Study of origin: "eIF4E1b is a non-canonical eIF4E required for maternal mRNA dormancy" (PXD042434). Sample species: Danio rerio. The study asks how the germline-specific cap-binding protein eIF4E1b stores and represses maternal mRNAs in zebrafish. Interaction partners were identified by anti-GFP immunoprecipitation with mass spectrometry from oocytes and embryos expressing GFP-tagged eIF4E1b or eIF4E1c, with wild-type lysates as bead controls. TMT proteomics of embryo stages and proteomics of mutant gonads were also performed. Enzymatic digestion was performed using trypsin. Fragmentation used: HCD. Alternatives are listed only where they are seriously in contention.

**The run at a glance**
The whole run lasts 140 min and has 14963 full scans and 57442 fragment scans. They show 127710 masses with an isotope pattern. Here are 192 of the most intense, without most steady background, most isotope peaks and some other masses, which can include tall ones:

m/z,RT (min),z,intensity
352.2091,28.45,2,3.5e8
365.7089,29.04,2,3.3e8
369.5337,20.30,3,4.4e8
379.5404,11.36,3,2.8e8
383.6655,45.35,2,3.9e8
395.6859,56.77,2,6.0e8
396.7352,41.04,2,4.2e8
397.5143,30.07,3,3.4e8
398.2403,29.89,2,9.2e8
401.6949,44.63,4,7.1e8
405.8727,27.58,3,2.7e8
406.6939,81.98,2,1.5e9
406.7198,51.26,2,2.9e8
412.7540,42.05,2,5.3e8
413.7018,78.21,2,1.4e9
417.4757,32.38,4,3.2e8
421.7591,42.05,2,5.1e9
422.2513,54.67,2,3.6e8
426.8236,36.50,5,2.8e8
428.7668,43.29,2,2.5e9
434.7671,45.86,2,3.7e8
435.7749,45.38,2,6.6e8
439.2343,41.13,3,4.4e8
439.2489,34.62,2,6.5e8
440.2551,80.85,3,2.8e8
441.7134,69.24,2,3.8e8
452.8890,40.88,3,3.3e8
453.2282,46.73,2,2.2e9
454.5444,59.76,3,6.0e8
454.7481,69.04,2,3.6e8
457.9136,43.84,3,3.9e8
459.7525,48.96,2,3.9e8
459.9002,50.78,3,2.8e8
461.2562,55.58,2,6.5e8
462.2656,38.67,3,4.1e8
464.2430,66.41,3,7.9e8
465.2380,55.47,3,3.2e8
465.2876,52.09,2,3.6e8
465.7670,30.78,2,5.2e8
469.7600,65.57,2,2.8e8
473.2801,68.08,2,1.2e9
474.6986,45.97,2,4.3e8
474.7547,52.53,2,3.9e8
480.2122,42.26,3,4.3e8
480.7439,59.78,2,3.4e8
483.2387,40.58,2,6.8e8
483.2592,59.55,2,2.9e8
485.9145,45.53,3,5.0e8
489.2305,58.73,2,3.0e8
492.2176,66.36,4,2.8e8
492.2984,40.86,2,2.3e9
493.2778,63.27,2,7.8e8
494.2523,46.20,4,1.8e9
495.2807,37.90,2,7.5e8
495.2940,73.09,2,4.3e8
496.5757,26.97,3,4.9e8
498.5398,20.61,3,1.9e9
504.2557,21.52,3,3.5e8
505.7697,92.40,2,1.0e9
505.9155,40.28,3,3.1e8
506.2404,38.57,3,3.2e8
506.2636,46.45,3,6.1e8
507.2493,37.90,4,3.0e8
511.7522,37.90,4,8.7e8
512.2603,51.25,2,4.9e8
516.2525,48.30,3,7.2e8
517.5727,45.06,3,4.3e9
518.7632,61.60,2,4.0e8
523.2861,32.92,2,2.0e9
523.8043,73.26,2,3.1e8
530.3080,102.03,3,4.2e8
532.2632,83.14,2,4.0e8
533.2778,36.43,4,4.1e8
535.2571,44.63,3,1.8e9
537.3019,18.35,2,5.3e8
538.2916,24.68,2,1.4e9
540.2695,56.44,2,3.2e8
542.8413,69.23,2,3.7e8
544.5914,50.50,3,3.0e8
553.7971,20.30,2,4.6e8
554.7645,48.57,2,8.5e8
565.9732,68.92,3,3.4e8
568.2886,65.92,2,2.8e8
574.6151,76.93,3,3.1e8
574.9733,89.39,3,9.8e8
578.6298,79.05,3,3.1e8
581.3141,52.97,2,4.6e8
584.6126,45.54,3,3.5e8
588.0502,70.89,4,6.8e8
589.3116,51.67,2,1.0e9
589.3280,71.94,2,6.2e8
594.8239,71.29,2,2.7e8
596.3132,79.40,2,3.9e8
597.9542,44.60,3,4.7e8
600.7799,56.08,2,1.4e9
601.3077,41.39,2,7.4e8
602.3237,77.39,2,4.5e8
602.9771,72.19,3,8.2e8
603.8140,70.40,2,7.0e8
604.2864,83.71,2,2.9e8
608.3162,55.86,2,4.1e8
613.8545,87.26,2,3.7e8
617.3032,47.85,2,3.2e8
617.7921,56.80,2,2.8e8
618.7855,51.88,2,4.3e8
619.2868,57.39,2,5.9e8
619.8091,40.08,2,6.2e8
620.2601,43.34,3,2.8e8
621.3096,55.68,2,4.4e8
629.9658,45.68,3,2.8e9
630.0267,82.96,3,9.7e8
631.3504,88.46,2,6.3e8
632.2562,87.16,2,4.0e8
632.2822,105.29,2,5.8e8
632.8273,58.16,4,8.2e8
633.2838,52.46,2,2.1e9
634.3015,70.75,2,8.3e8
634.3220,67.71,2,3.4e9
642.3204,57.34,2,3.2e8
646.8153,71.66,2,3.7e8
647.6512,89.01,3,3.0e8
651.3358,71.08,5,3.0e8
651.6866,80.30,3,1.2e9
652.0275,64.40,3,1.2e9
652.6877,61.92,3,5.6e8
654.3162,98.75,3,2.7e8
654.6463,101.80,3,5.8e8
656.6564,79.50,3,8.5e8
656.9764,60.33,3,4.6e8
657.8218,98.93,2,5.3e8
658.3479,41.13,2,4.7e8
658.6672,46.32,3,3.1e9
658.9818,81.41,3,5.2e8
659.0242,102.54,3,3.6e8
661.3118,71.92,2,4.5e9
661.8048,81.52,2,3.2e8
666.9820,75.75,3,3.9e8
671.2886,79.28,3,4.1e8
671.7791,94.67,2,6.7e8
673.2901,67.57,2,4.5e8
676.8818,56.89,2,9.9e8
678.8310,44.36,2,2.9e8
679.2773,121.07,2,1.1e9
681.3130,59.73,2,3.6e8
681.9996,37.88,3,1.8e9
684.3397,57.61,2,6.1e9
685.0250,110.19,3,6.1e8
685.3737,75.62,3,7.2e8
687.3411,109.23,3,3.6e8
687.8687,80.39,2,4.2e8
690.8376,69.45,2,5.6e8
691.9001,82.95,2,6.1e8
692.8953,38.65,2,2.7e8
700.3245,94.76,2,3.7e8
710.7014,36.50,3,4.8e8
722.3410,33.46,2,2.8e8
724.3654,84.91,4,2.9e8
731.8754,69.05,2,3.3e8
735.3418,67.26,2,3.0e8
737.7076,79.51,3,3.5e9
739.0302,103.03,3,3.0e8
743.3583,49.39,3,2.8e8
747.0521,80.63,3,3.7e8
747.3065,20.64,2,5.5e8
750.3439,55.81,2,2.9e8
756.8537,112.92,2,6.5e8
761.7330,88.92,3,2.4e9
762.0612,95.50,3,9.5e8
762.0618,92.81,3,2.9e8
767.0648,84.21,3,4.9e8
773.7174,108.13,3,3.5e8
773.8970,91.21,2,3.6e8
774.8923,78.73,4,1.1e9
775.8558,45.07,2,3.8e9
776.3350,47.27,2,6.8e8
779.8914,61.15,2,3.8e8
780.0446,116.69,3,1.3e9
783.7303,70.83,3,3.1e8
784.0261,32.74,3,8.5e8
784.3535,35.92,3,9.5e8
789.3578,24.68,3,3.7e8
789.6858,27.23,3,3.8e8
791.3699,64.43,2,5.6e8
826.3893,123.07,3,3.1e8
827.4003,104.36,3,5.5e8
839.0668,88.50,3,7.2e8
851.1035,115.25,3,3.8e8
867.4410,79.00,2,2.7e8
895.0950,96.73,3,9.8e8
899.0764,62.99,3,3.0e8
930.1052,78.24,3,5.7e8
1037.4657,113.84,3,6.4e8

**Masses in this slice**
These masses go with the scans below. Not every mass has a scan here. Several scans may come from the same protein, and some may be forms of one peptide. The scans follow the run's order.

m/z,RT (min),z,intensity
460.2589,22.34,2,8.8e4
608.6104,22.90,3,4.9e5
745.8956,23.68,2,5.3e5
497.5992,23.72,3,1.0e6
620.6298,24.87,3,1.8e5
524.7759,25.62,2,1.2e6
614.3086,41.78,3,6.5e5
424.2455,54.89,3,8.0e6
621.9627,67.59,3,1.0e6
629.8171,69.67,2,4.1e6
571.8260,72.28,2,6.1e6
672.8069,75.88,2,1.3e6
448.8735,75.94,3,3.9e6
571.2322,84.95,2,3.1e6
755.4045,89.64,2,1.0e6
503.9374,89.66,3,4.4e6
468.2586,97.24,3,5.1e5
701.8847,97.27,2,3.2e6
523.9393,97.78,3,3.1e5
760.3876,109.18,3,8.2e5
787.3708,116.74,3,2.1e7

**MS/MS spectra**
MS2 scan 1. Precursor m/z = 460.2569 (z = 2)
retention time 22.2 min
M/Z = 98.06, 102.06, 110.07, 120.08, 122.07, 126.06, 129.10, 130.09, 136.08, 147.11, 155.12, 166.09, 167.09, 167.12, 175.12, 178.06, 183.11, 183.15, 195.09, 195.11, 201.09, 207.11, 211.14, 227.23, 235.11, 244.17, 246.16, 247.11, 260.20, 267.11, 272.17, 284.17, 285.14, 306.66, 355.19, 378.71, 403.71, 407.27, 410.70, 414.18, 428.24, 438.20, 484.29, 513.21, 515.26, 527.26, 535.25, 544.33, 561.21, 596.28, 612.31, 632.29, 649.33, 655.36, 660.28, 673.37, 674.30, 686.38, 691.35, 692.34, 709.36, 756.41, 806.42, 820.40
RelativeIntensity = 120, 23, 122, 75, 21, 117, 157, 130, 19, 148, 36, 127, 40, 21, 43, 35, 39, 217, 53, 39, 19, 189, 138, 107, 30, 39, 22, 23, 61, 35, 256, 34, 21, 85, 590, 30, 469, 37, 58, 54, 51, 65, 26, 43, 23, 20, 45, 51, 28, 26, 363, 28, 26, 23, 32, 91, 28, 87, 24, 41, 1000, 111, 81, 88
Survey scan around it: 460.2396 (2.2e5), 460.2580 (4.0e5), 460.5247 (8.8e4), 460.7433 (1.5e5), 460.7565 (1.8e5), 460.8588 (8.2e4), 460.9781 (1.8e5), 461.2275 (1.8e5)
Marked peaks: 175.12 [y1 +R], 272.17 [y2 +P], 515.26 [y4 +NE], 612.31 [y5 +P], 306.66 [y5++], 709.36 [y6 +P], 355.19 [y6++], 806.42 [y7 +P], 403.71 [y7++], 211.14 [b2 +IP], 691.35 [y6-H2O], 692.34 [y6-NH3], 183.15 [a2], 167.12 [internal PP-CO], 195.11 [internal PP], 438.20 [internal PPNE], 535.25 [internal PPPNE], 102.06 [imm. E]
Interpretation: IPPPNEPR
ID confidence: probable
Protein: Alpha-1,4 glucan phosphorylase (pygb, A4IG19)

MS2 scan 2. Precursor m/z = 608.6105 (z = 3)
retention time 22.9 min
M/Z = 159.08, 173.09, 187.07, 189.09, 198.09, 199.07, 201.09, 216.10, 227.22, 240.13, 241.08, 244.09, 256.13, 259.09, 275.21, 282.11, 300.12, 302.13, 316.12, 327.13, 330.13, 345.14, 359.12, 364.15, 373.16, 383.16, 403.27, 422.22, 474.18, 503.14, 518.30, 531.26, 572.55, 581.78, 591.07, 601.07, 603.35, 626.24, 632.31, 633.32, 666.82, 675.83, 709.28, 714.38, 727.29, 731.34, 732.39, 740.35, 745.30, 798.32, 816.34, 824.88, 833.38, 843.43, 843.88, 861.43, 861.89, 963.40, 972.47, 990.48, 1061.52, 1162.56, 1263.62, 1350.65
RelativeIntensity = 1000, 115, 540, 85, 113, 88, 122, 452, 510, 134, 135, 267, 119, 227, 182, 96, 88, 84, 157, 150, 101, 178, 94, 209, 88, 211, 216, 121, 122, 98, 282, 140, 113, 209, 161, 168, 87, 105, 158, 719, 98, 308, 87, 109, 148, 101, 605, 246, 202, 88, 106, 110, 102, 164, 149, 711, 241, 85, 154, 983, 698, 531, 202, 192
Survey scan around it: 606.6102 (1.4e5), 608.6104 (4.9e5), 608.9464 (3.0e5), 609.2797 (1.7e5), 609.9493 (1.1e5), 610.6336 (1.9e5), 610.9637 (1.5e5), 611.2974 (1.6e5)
Marked peaks: 275.21 [y2 +KK], 403.27 [y3 +Q], 518.30 [y4 +D], 633.32 [y5 +D], 732.39 [y6 +V], 861.43 [y7 +E], 990.48 [y8 +E], 1061.52 [y9 +A], 531.26 [y9++], 1162.56 [y10 +T], 581.78 [y10++], 1263.62 [y11 +T], 632.31 [y11++], 1350.65 [y12 +S], 675.83 [y12++], 740.35 [y13++ +E], 833.38 [y15++ +GE], 861.89 [y16++ +G], 159.08 [b2 +TG], 216.10 [b3 +G], 345.14 [b4 +E], 474.18 [b5 +E], 963.40 [b10], 714.38 [y6-H2O], 843.43 [y7-H2O], 422.22 [y7-H2O++], 972.47 [y8-H2O], 666.82 [y12-H2O++], 731.34 [y13-H2O++], 198.09 [b3-H2O], 327.13 [b4-H2O], 745.30 [b8-H2O], 816.34 [b9-H2O], 173.09 [internal TA], 187.07 [internal GE], 189.09 [internal ST], 201.09 [internal AE], 241.08 [internal EE-H2O], 244.09 [internal DQ], 259.09 [internal EE], 302.13 [internal TAE], 316.12 [internal GEE], 330.13 [internal AEE], 359.12 [internal DDQ]
Interpretation: TGGEESTTAEEVDDQKK
ID confidence: confident
Protein: Tyrosine-protein kinase BAZ1B (baz1b, A2BIL7)

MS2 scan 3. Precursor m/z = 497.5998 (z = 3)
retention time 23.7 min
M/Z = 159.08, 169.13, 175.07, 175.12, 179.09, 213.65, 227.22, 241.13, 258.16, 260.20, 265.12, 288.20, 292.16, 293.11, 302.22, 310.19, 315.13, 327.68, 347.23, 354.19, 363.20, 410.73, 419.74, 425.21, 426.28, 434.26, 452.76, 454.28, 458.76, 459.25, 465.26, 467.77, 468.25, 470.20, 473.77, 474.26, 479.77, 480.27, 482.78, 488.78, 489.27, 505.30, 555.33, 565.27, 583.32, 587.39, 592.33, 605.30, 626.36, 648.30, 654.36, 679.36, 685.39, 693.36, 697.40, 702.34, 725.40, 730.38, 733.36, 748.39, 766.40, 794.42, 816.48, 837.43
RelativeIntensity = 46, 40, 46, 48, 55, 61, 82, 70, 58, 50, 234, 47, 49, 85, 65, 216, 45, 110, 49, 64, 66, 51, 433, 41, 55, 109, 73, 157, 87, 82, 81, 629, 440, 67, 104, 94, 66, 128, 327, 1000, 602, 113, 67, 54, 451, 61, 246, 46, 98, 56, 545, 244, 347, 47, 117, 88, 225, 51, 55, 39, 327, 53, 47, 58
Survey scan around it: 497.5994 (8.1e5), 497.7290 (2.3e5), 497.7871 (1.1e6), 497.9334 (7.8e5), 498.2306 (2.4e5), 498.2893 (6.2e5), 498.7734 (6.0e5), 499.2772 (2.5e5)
Marked peaks: 260.20 [y2 +IK], 347.23 [y3 +S], 434.26 [y4 +S], 505.30 [y5 +A], 592.33 [y6 +S], 679.36 [y7 +S], 766.40 [y8 +S], 837.43 [y9 +A], 258.16 [b2 +TR], 454.28 [b4 +PV], 583.32 [b5 +E], 292.16 [b5++], 654.36 [b6 +A], 327.68 [b6++], 725.40 [b7 +A], 363.20 [b7++], 748.39 [y8-H2O], 241.13 [b2-NH3], 794.42 [b8-H2O], 426.28 [a4], 555.33 [a5], 626.36 [a6], 697.40 [a7]
Interpretation: TRPVEAASSSASSIK
ID confidence: confident
Protein: Src substrate cortactin (cttn, A0AB13ABE6)

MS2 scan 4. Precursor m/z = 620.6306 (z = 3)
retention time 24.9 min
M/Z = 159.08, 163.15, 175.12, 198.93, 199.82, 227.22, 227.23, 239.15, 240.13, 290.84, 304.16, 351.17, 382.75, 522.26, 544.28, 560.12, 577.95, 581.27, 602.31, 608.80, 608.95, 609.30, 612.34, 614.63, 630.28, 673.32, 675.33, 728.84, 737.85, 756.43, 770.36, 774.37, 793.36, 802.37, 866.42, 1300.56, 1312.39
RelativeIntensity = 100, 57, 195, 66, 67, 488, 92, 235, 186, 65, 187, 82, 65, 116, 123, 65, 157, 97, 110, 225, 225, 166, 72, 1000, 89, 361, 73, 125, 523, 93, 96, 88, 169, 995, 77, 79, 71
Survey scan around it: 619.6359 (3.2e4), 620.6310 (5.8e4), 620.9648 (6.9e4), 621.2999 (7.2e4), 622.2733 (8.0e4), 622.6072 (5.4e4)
Marked peaks: 175.12 [y1 +R], 304.16 [y2 +E], 675.33 [y5 +LEE], 544.28 [y8++ +QQR], 608.80 [y9++ +E], 673.32 [y10++ +E], 737.85 [y11++ +E], 802.37 [y12++ +E], 866.42 [y13++ +K], 577.95 [y13+++], 728.84 [y11-H2O++], 793.36 [y12-H2O++], 239.15 [b2-H2O], 240.13 [b2-NH3], 770.36 [b12-NH3++], 614.63 [p-H2O+++]
Interpretation: QKEEEEQQRLEEER
ID confidence: confident
Protein: Src substrate cortactin (cttn, A0AB13ABE6)

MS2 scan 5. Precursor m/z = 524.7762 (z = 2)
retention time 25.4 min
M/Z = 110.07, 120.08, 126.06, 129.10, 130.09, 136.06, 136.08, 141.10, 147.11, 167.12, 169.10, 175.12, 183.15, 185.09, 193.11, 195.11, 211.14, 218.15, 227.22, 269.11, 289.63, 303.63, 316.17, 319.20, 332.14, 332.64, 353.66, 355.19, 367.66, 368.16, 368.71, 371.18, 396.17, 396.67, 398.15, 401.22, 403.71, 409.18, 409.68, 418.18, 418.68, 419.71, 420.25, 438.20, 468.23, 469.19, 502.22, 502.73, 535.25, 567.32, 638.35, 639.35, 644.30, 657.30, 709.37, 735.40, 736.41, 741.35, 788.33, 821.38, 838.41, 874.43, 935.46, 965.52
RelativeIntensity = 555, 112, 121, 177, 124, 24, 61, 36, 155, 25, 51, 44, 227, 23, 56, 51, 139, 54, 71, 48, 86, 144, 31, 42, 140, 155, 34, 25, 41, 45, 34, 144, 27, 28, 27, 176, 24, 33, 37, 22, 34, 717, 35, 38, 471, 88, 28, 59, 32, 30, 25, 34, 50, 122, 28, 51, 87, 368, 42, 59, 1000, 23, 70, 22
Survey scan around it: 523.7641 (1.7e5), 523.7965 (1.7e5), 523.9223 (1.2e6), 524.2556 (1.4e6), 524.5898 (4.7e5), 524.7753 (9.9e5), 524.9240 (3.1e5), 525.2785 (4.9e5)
Against scan 1, this peptide measures about 129.04 Da heavier. Shared peaks include scan 1's b2. Moved by the same mass, divided by the ion's charge: that scan's y2 to 401.22 (y3 here), y4 to 644.30 (y5 here), y5 to 741.35 (y6 here), y5++ to 371.18 (y6++ here), y6 to 838.41 (y7 here).
Marked peaks: 401.22 [y3 +PRE], 644.30 [y5 +NE], 741.35 [y6 +P], 371.18 [y6++], 838.41 [y7 +P], 419.71 [y7++], 935.46 [y8 +P], 468.23 [y8++], 211.14 [b2 +IP], 821.38 [y7-NH3], 183.15 [a2], 167.12 [internal PP-CO], 195.11 [internal PP], 438.20 [internal PPNE], 535.25 [internal PPPNE]
Interpretation: IPPPNEPRE
ID confidence: probable
Protein: Alpha-1,4 glucan phosphorylase (pygb, A4IG19)
Probably mixed in: HMEAHGATPAFTTAK [z=3] - 147.11 [y1], 218.15 [y2], 269.11 [b2], 319.20 [y3], 398.15 [b3], 420.25 [y4], 469.19 [b4], 567.32 [y5], 638.35 [y6], 735.40 [y7]

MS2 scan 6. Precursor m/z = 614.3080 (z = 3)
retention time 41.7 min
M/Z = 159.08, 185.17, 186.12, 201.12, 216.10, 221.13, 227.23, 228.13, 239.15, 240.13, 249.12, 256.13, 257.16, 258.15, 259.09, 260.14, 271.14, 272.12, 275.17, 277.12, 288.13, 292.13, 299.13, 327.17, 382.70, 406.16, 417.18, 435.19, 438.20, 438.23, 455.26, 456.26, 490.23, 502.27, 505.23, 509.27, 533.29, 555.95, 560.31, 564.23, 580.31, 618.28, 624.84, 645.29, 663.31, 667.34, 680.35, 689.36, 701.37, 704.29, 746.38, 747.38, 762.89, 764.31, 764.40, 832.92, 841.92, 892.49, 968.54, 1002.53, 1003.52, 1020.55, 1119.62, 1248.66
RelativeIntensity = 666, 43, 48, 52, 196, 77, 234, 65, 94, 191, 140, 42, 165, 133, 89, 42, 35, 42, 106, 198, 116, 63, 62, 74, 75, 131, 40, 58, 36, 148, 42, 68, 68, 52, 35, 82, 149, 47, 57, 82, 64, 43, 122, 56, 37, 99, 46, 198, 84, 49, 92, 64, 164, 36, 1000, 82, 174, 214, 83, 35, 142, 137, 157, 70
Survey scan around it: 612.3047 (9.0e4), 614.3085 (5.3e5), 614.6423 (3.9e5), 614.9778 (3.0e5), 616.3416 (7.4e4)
Marked peaks: 275.17 [y2 +QK], 438.23 [y3 +Y], 509.27 [y4 +A], 580.31 [y5 +A], 667.34 [y6 +S], 764.40 [y7 +P], 382.70 [y7++], 892.49 [y8 +K], 1020.55 [y9 +Q], 1119.62 [y10 +V], 560.31 [y10++], 1248.66 [y11 +E], 624.84 [y11++], 689.36 [y12++ +E], 762.89 [y13++ +F], 841.92 [y15++ +GT], 159.08 [b2 +SA], 216.10 [b3 +G], 257.16 [y2-H2O], 258.15 [y2-NH3], 746.38 [y7-H2O], 747.38 [y7-NH3], 1002.53 [y9-H2O], 1003.52 [y9-NH3], 680.35 [y12-H2O++], 832.92 [y15-H2O++], 299.13 [b4-H2O], 704.29 [b7-H2O], 221.13 [internal TF-CO], 228.13 [internal VQ], 249.12 [internal TF], 256.13 [internal PSA], 259.09 [internal EE], 277.12 [internal FE], 292.13 [internal YQ], 327.17 [internal PSAA], 406.16 [internal FEE], 435.19 [internal GTFE], 490.23 [internal PSAAY], 505.23 [internal FEEV]
Interpretation: SAGTFEEVQKPSAAYQK
ID confidence: confident
Protein: Src substrate cortactin (cttn, A0AB13ABE6)

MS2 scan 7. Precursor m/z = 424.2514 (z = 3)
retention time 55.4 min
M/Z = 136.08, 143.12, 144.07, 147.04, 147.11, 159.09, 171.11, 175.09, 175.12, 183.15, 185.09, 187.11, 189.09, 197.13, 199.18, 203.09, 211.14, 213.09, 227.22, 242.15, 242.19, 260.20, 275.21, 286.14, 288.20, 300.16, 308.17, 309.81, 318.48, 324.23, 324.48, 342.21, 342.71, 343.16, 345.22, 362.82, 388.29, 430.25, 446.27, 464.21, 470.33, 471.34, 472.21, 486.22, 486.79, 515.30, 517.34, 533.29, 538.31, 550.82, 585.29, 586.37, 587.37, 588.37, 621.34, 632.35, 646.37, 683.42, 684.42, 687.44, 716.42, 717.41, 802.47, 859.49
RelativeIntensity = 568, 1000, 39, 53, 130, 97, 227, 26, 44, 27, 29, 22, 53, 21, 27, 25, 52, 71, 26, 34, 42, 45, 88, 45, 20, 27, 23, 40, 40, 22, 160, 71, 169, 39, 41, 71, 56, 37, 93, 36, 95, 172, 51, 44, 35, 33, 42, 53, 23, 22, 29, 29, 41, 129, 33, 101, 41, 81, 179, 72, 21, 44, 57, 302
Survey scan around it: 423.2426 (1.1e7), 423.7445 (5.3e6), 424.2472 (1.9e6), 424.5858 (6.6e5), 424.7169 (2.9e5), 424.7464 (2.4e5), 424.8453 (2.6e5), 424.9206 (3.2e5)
Marked peaks: 147.11 [y1 +K], 275.21 [y2 +K], 388.29 [y3 +I], 517.34 [y4 +E], 588.37 [y5 +A], 687.44 [y6 +V], 802.47 [y7 +D], 859.49 [y8 +G], 430.25 [y8++], 486.79 [y9++ +L], 515.30 [y10++ +G], 550.82 [y11++ +A], 171.11 [b2 +GI], 242.15 [b3 +A], 143.12 [a2], 242.19 [internal IK], 286.14 [internal LGD], 300.16 [internal VAE], 343.16 [internal GLGD]
Interpretation: GIAGLGDVAEIKK
ID confidence: confident
Protein: Alpha-1,4 glucan phosphorylase (pygb, A4IG19)

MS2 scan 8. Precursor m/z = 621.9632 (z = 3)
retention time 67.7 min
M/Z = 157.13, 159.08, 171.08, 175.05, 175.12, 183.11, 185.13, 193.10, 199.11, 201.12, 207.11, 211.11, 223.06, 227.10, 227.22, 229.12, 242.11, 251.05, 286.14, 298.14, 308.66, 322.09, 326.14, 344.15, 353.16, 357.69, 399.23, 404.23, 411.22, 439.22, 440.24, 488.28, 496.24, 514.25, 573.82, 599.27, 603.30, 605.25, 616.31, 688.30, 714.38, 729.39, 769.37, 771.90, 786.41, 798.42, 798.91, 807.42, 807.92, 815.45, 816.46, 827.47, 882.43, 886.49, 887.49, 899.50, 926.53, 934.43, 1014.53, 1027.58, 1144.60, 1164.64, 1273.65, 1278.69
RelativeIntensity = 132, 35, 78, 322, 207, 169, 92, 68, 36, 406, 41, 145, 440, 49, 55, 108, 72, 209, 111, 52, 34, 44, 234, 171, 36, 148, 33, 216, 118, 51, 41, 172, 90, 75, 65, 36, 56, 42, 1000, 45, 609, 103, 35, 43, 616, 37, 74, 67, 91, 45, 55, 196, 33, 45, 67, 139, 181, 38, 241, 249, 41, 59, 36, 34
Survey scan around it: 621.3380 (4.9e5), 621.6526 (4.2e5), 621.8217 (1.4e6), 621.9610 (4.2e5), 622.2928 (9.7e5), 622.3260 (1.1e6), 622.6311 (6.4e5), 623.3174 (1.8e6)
Marked peaks: 175.12 [y1 +R], 488.28 [y4 +ALE], 714.38 [y6 +PE], 357.69 [y6++], 827.47 [y7 +L], 926.53 [y8 +V], 1027.58 [y9 +T], 1164.64 [y10 +H], 1278.69 [y11 +N], 771.90 [y13++ +YT], 807.42 [y14++ +A], 251.05 [b2 +TC[+45.9877]], 322.09 [b3 +A], 573.82 [y10-H2O++], 798.42 [y14-H2O++], 798.91 [y14-NH3++], 223.06 [a2], 298.14 [internal PEA], 353.16 [internal TNH], 411.22 [internal LPEA], 807.92 [y14++ isotope]
Interpretation: TC[+45.9877]AYTNHTVLPEALER
ID confidence: probable
Protein: Alpha-1,4 glucan phosphorylase (pygb, A4IG19)
Probably mixed in: LASAFTEEQAVLYHQR [z=3] - 185.13 [b2], 440.24 [y3], 603.30 [y4], 815.45 [y6], 886.49 [y7]

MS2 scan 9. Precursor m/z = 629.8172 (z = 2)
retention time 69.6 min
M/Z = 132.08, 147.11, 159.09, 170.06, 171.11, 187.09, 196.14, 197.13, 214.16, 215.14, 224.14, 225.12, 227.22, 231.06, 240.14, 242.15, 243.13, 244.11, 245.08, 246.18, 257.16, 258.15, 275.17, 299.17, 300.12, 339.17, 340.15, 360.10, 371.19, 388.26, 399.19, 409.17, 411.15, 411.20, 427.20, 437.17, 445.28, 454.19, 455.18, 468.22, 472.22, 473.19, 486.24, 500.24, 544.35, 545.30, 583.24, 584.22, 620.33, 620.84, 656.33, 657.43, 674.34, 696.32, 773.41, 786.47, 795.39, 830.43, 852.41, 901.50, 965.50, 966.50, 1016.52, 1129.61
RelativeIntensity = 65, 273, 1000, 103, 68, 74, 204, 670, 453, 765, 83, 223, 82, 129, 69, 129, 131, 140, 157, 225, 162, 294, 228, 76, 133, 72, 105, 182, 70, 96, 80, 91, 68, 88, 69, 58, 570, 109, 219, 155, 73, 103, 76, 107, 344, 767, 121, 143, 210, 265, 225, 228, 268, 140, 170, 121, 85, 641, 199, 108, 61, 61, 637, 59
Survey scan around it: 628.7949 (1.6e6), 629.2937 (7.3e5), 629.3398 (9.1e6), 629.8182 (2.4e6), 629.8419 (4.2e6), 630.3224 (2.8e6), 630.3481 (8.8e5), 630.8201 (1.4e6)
Marked peaks: 147.11 [y1 +K], 246.18 [y2 +V], 545.30 [y5 +PSD], 674.34 [y6 +E], 773.41 [y7 +V], 830.43 [y8 +G], 1016.52 [y9 +W], 243.13 [b2 +EI], 486.24 [b4 +WG], 656.33 [y6-H2O], 500.24 [y9-NH3++], 225.12 [b2-H2O], 411.20 [b3-H2O], 468.22 [b4-H2O], 215.14 [a2], 244.11 [internal WG], 300.12 [internal PSD], 399.19 [internal PSDV], 472.22 [internal WGVE], 159.09 [imm. W]
Interpretation: EIWGVEPSDVK
ID confidence: probable
Protein: Alpha-1,4 glucan phosphorylase (pygb, A4IG19)
Probably mixed in: QLDDELVGLQK [z=2] - 242.15 [b2], 275.17 [y2], 388.26 [y3], 445.28 [y4], 544.35 [y5], 657.43 [y6], 786.47 [y7], 901.50 [y8], 1129.61 [y10]

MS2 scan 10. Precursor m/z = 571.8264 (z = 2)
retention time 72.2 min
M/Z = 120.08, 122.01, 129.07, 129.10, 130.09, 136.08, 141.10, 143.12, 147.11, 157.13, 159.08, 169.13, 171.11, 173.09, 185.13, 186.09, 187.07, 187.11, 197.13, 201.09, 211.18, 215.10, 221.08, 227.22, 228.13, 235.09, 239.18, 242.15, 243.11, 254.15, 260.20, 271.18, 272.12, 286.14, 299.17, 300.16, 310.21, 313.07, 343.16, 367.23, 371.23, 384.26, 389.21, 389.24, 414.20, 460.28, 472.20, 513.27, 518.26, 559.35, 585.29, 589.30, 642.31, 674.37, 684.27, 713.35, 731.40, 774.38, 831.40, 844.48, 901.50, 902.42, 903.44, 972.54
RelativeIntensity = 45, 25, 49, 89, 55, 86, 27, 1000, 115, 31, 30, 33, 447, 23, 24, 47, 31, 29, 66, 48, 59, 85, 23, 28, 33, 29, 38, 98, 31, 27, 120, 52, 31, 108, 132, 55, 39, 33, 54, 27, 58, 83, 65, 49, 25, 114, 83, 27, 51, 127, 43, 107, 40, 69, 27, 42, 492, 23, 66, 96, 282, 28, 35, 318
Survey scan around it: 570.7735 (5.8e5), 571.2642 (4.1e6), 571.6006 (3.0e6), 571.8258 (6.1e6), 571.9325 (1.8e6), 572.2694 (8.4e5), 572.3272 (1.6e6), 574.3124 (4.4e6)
Against scan 7, the neutral mass is about 128.09 Da lighter. The peaks in common include that scan's b2, b3 and y1. Shifted by that mass: that scan's y3 to 260.20 (y2 here), y4 to 389.24 (y3 here), y5 to 460.28 (y4 here), y6 to 559.35 (y5 here), y7 to 674.37 (y6 here).
Marked peaks: 147.11 [y1 +K], 260.20 [y2 +I], 389.24 [y3 +E], 460.28 [y4 +A], 559.35 [y5 +V], 674.37 [y6 +D], 731.40 [y7 +G], 844.48 [y8 +L], 901.50 [y9 +G], 972.54 [y10 +A], 171.11 [b2 +GI], 242.15 [b3 +A], 299.17 [b4 +G], 129.10 [y1-H2O], 130.09 [y1-NH3], 371.23 [y3-H2O], 143.12 [a2], 271.18 [a4], 129.07 [internal AG], 157.13 [internal IA-CO], 173.09 [internal AE-CO], 185.13 [internal IA], 187.11 [internal DV-CO], 201.09 [internal AE], 215.10 [internal DV], 228.13 [internal GLG], 272.12 [internal GDV], 286.14 [internal LGD], 300.16 [internal VAE], 343.16 [internal GLGD]
Interpretation: GIAGLGDVAEIK
ID confidence: confident
Protein: Alpha-1,4 glucan phosphorylase (pygb, A4IG19)

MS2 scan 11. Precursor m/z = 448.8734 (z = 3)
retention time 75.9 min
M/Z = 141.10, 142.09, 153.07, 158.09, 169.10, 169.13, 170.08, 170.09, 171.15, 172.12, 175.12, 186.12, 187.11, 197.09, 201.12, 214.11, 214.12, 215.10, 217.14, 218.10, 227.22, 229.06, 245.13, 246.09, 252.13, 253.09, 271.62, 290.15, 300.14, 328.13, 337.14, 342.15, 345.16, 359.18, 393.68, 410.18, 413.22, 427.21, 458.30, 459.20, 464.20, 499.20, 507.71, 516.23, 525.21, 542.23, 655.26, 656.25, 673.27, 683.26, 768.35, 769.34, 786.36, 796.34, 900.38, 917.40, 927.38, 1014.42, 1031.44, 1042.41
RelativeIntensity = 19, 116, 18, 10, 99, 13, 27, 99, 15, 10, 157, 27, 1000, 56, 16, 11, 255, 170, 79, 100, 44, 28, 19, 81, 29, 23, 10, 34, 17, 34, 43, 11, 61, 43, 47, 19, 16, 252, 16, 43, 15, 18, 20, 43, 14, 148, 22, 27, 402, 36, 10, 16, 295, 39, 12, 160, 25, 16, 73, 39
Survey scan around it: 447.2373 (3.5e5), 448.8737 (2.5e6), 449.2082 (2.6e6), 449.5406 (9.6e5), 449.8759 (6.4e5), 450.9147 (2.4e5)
Marked peaks: 175.12 [y1 +R], 290.15 [y2 +D], 427.21 [y3 +H], 214.11 [y3++], 542.23 [y4 +D], 271.62 [y4++], 673.27 [y5 +M], 337.14 [y5++], 786.36 [y6 +L], 393.68 [y6++], 917.40 [y7 +M], 459.20 [y7++], 1031.44 [y8 +N], 516.23 [y8++], 215.10 [b2 +DV], 158.09 [y1-NH3], 410.18 [y3-NH3], 525.21 [y4-NH3], 655.26 [y5-H2O], 656.25 [y5-NH3], 328.13 [y5-H2O++], 768.35 [y6-H2O], 769.34 [y6-NH3], 900.38 [y7-NH3], 1014.42 [y8-NH3], 507.71 [y8-NH3++], 197.09 [b2-H2O], 187.11 [a2], 186.12 [internal VN-CO], 214.12 [internal VN], 217.14 [internal ML-CO], 218.10 [internal NM-CO], 245.13 [internal ML], 246.09 [internal NM], 253.09 [internal DH], 345.16 [internal VNM], 359.18 [internal NML]
Interpretation: DVVNMLMDHDR
ID confidence: confident
Protein: Alpha-1,4 glucan phosphorylase (pygb, A4IG19)

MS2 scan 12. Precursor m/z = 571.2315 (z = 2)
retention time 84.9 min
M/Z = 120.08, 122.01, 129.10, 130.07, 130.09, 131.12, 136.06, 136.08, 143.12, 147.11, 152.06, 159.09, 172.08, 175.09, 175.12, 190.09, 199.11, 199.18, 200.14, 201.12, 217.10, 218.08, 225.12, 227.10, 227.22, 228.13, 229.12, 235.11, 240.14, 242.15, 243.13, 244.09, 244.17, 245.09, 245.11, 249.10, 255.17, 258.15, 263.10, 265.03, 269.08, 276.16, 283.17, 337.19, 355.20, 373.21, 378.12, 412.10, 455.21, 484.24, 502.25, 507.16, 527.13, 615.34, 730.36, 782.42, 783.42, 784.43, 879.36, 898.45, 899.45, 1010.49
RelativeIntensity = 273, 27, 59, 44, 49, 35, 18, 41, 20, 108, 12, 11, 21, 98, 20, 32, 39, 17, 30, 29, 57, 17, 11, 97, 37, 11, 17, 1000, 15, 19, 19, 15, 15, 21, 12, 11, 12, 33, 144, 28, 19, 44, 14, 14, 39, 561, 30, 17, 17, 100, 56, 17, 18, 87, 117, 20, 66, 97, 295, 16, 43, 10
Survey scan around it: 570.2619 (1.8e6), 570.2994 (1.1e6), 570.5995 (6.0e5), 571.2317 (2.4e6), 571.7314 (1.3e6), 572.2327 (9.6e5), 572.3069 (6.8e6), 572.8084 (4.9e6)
Marked peaks: 147.11 [y1 +K], 276.16 [y2 +E], 373.21 [y3 +P], 502.25 [y4 +E], 615.34 [y5 +I], 730.36 [y6 +D], 879.36 [y7 +C[+45.9877]], 263.10 [b2 +DF], 412.10 [b3 +C[+45.9877]], 527.13 [b4 +D], 129.10 [y1-H2O], 130.09 [y1-NH3], 258.15 [y2-H2O], 355.20 [y3-H2O], 484.24 [y4-H2O], 245.09 [b2-H2O], 235.11 [a2], 199.11 [internal EP-CO], 201.12 [internal DI-CO], 225.12 [internal IE-H2O], 227.10 [internal EP], 229.12 [internal DI], 243.13 [internal IE], 265.03 [internal C[+45.9877]D], 378.12 [internal C[+45.9877]DI], 455.21 [internal DIEP], 507.16 [internal C[+45.9877]DIE], 120.08 [imm. F]
Interpretation: DFC[+45.9877]DIEPEK
ID confidence: probable
Protein: Alpha-1,4 glucan phosphorylase (pygb, A4IG19)

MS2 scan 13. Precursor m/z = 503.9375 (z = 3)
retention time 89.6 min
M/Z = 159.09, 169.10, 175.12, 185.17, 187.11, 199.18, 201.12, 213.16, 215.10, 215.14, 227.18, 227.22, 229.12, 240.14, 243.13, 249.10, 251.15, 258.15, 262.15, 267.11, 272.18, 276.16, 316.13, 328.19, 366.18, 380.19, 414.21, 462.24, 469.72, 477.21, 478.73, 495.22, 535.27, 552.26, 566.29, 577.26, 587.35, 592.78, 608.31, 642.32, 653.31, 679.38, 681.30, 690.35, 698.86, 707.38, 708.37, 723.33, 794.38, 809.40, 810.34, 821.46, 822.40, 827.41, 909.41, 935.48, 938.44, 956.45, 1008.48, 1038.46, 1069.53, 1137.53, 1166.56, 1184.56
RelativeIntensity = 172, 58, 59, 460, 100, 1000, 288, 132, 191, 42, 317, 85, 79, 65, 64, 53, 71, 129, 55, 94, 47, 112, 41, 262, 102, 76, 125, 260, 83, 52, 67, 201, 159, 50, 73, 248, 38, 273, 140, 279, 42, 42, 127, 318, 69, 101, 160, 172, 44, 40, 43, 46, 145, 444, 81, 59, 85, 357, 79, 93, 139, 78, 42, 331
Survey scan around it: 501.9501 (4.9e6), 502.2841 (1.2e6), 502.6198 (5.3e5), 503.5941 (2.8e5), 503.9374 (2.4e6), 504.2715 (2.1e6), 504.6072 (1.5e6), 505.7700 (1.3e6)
Marked peaks: 276.16 [y2 +EK], 462.24 [y3 +W], 577.26 [y4 +D], 690.35 [y5 +L], 827.41 [y6 +H], 414.21 [y6++], 956.45 [y7 +E], 478.73 [y7++], 1069.53 [y8 +I], 535.27 [y8++], 1184.56 [y9 +D], 592.78 [y9++], 642.32 [y10++ +V], 698.86 [y11++ +L], 227.18 [b2 +IL], 258.15 [y2-H2O], 809.40 [y6-H2O], 938.44 [y7-H2O], 469.72 [y7-H2O++], 1166.56 [y9-H2O], 199.18 [a2], 185.17 [internal LV-CO], 187.11 [internal VD-CO], 201.12 [internal DI-CO], 213.16 [internal LV], 215.10 [internal VD], 215.14 [internal IE-CO], 229.12 [internal DI], 243.13 [internal IE], 249.10 [internal EH-H2O], 251.15 [internal HL], 267.11 [internal EH], 316.13 [internal WE], 328.19 [internal LVD], 366.18 [internal HLD], 380.19 [internal IEH], 495.22 [internal DIEH], 552.26 [internal HLDW], 159.09 [imm. W]
Interpretation: ILVDIEHLDWEK
ID confidence: confident
Protein: Alpha-1,4 glucan phosphorylase (pygb, A4IG19)

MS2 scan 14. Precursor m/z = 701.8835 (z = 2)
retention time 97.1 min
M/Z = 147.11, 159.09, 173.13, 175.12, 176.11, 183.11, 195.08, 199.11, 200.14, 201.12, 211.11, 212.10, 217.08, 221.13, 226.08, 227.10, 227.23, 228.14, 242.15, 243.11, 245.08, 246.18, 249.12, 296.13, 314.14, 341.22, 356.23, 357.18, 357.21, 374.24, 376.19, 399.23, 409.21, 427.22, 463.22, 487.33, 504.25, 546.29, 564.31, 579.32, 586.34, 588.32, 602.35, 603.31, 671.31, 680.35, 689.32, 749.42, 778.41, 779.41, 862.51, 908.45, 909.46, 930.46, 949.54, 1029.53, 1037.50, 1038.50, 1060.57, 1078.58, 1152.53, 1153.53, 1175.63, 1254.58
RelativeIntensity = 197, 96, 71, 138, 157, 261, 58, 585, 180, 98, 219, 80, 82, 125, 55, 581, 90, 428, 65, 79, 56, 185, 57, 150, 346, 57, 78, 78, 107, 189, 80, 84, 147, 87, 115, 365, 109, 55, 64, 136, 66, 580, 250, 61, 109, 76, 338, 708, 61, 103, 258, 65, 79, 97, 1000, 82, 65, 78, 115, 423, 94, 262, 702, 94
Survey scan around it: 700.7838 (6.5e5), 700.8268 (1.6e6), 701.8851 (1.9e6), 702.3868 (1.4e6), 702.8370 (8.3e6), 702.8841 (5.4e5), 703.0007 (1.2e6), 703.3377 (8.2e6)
Marked peaks: 147.11 [y1 +K], 246.18 [y2 +V], 374.24 [y3 +Q], 487.33 [y4 +I], 602.35 [y5 +D], 749.42 [y6 +F], 862.51 [y7 +I], 949.54 [y8 +S], 1078.58 [y9 +E], 1175.63 [y10 +P], 588.32 [y10++], 228.14 [b2 +IN], 1029.53 [b9], 356.23 [y3-H2O], 357.21 [y3-NH3], 1060.57 [y9-H2O], 579.32 [y10-H2O++], 211.11 [b2-NH3], 200.14 [a2], 173.13 [internal SI-CO], 183.11 [internal SI-H2O], 199.11 [internal PE-CO], 201.12 [internal SI], 212.10 [internal NP], 217.08 [internal ES], 227.10 [internal PE], 242.15 [internal IQ], 296.13 [internal PES-H2O], 314.14 [internal PES], 341.22 [internal IQV], 357.18 [internal DIQ], 376.19 [internal IFD], 427.22 [internal PESI], 463.22 [internal SIFD], 504.25 [internal FDIQ], 689.32 [internal PESIFD]
Interpretation: INPESIFDIQVK
ID confidence: confident
Protein: Alpha-1,4 glucan phosphorylase (pygb, A4IG19)

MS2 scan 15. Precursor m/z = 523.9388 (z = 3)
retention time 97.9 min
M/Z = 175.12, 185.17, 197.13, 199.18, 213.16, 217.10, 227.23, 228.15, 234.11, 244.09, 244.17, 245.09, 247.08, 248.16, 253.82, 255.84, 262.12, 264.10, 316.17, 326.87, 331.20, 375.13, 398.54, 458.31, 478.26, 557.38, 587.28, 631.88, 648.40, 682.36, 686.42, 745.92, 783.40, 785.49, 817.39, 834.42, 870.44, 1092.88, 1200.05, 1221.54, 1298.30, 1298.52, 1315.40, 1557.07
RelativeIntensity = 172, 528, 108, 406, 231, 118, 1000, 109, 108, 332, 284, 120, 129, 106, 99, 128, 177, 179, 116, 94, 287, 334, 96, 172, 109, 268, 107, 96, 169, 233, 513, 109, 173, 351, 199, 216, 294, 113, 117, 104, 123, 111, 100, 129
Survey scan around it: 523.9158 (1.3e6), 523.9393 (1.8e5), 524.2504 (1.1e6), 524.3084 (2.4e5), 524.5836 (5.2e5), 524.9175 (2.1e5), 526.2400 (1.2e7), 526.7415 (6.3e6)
Marked peaks: 244.17 [y2 +PK], 331.20 [y3 +S], 478.26 [y4 +F], 682.36 [y6 +GF], 783.40 [y7 +T], 870.44 [y8 +S], 213.16 [b2 +LV], 587.28 [b5 +MDQ], 185.17 [a2], 375.13 [internal MDQ]
Interpretation: LVMDQISTGFFSPK
ID confidence: confident
Protein: Alpha-1,4 glucan phosphorylase (pygb, A4IG19)

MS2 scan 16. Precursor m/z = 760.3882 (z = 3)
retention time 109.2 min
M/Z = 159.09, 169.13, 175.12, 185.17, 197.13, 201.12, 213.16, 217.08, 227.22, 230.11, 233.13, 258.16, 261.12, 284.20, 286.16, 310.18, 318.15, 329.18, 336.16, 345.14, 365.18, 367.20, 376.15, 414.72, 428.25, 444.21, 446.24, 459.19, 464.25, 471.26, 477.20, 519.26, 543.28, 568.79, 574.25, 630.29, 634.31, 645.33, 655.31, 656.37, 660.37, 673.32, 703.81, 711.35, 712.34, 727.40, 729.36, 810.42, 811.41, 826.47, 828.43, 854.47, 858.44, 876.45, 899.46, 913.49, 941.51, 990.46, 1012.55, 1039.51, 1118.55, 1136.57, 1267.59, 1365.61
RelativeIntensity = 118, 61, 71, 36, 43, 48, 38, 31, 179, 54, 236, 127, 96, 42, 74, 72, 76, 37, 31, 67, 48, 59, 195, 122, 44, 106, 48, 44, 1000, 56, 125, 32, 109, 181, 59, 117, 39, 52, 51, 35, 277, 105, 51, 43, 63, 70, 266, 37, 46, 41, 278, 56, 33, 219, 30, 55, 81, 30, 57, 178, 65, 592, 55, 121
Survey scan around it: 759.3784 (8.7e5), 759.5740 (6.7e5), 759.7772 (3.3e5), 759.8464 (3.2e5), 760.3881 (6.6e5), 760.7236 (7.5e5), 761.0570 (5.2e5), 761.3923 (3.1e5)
Marked peaks: 310.18 [y2 +YK], 367.20 [y3 +G], 464.25 [y4 +P], 660.37 [y6 +PV], 876.45 [y8 +DT], 1039.51 [y9 +Y], 1136.57 [y10 +P], 568.79 [y10++], 634.31 [y11++ +M], 286.16 [b2 +WV], 630.29 [b5 +DTQ], 729.36 [b6 +V], 828.43 [b7 +V], 941.51 [b8 +L], 1012.55 [b9 +A], 446.24 [y4-H2O], 858.44 [y8-H2O], 1118.55 [y10-H2O], 711.35 [b6-H2O], 712.34 [b6-NH3], 810.42 [b7-H2O], 811.41 [b7-NH3], 258.16 [a2], 169.13 [internal PV-CO], 185.17 [internal VL-CO], 197.13 [internal PV], 213.16 [internal VL], 217.08 [internal DT], 230.11 [internal TQ], 233.13 [internal PY-CO], 261.12 [internal PY], 284.20 [internal VLA], 318.15 [internal PGY], 329.18 [internal TQV], 345.14 [internal DTQ], 376.15 [internal PYD], 428.25 [internal TQVV], 444.21 [internal VDTQ], 477.20 [internal PYDT], 574.25 [internal PYDTP], 673.32 [internal PYDTPV], 159.09 [imm. W]
Interpretation: WVDTQVVLAMPYDTPVPGYK
ID confidence: confident
Protein: Alpha-1,4 glucan phosphorylase (pygb, A4IG19)

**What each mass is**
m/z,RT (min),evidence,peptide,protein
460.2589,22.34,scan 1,IPPPNEPR,pygb
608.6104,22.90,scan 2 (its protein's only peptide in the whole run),TGGEESTTAEEVDDQKK,baz1b (rests on one peptide)
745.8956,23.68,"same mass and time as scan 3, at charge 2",TRPVEAASSSASSIK,cttn
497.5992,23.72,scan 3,TRPVEAASSSASSIK,cttn
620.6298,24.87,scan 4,QKEEEEQQRLEEER,cttn
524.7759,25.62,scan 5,IPPPNEPRE,pygb
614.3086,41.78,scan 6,SAGTFEEVQKPSAAYQK,cttn
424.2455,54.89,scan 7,GIAGLGDVAEIKK,pygb
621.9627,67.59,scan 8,TC[+45.9877]AYTNHTVLPEALER,pygb
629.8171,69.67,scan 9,EIWGVEPSDVK,pygb
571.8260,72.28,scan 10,GIAGLGDVAEIK,pygb
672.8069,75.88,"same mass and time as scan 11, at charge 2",DVVNMLMDHDR,pygb
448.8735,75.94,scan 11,DVVNMLMDHDR,pygb
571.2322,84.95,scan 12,DFC[+45.9877]DIEPEK,pygb
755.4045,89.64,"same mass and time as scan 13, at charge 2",ILVDIEHLDWEK,pygb
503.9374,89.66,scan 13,ILVDIEHLDWEK,pygb
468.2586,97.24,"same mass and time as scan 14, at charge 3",INPESIFDIQVK,pygb
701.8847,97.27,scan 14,INPESIFDIQVK,pygb
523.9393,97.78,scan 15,LVMDQISTGFFSPK,pygb
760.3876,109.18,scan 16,WVDTQVVLAMPYDTPVPGYK,pygb
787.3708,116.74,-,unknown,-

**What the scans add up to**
- Scans 1, 5, 7, 8, 9, 10, 11, 12, 13, 14, 15 and 16: 12 peptides of Alpha-1,4 glucan phosphorylase (pygb, A4IG19). These scans cover residues 18-30, 216-235, 353-364, 372-387, 471-479, 558-569, 741-754, 761-771 and 824-843 of its 843 residues.
- Scans 3, 4 and 6: 3 peptides of Src substrate cortactin (cttn, A0AB13ABE6). These scans cover residues 282-313 and 322-335 of its 467 residues.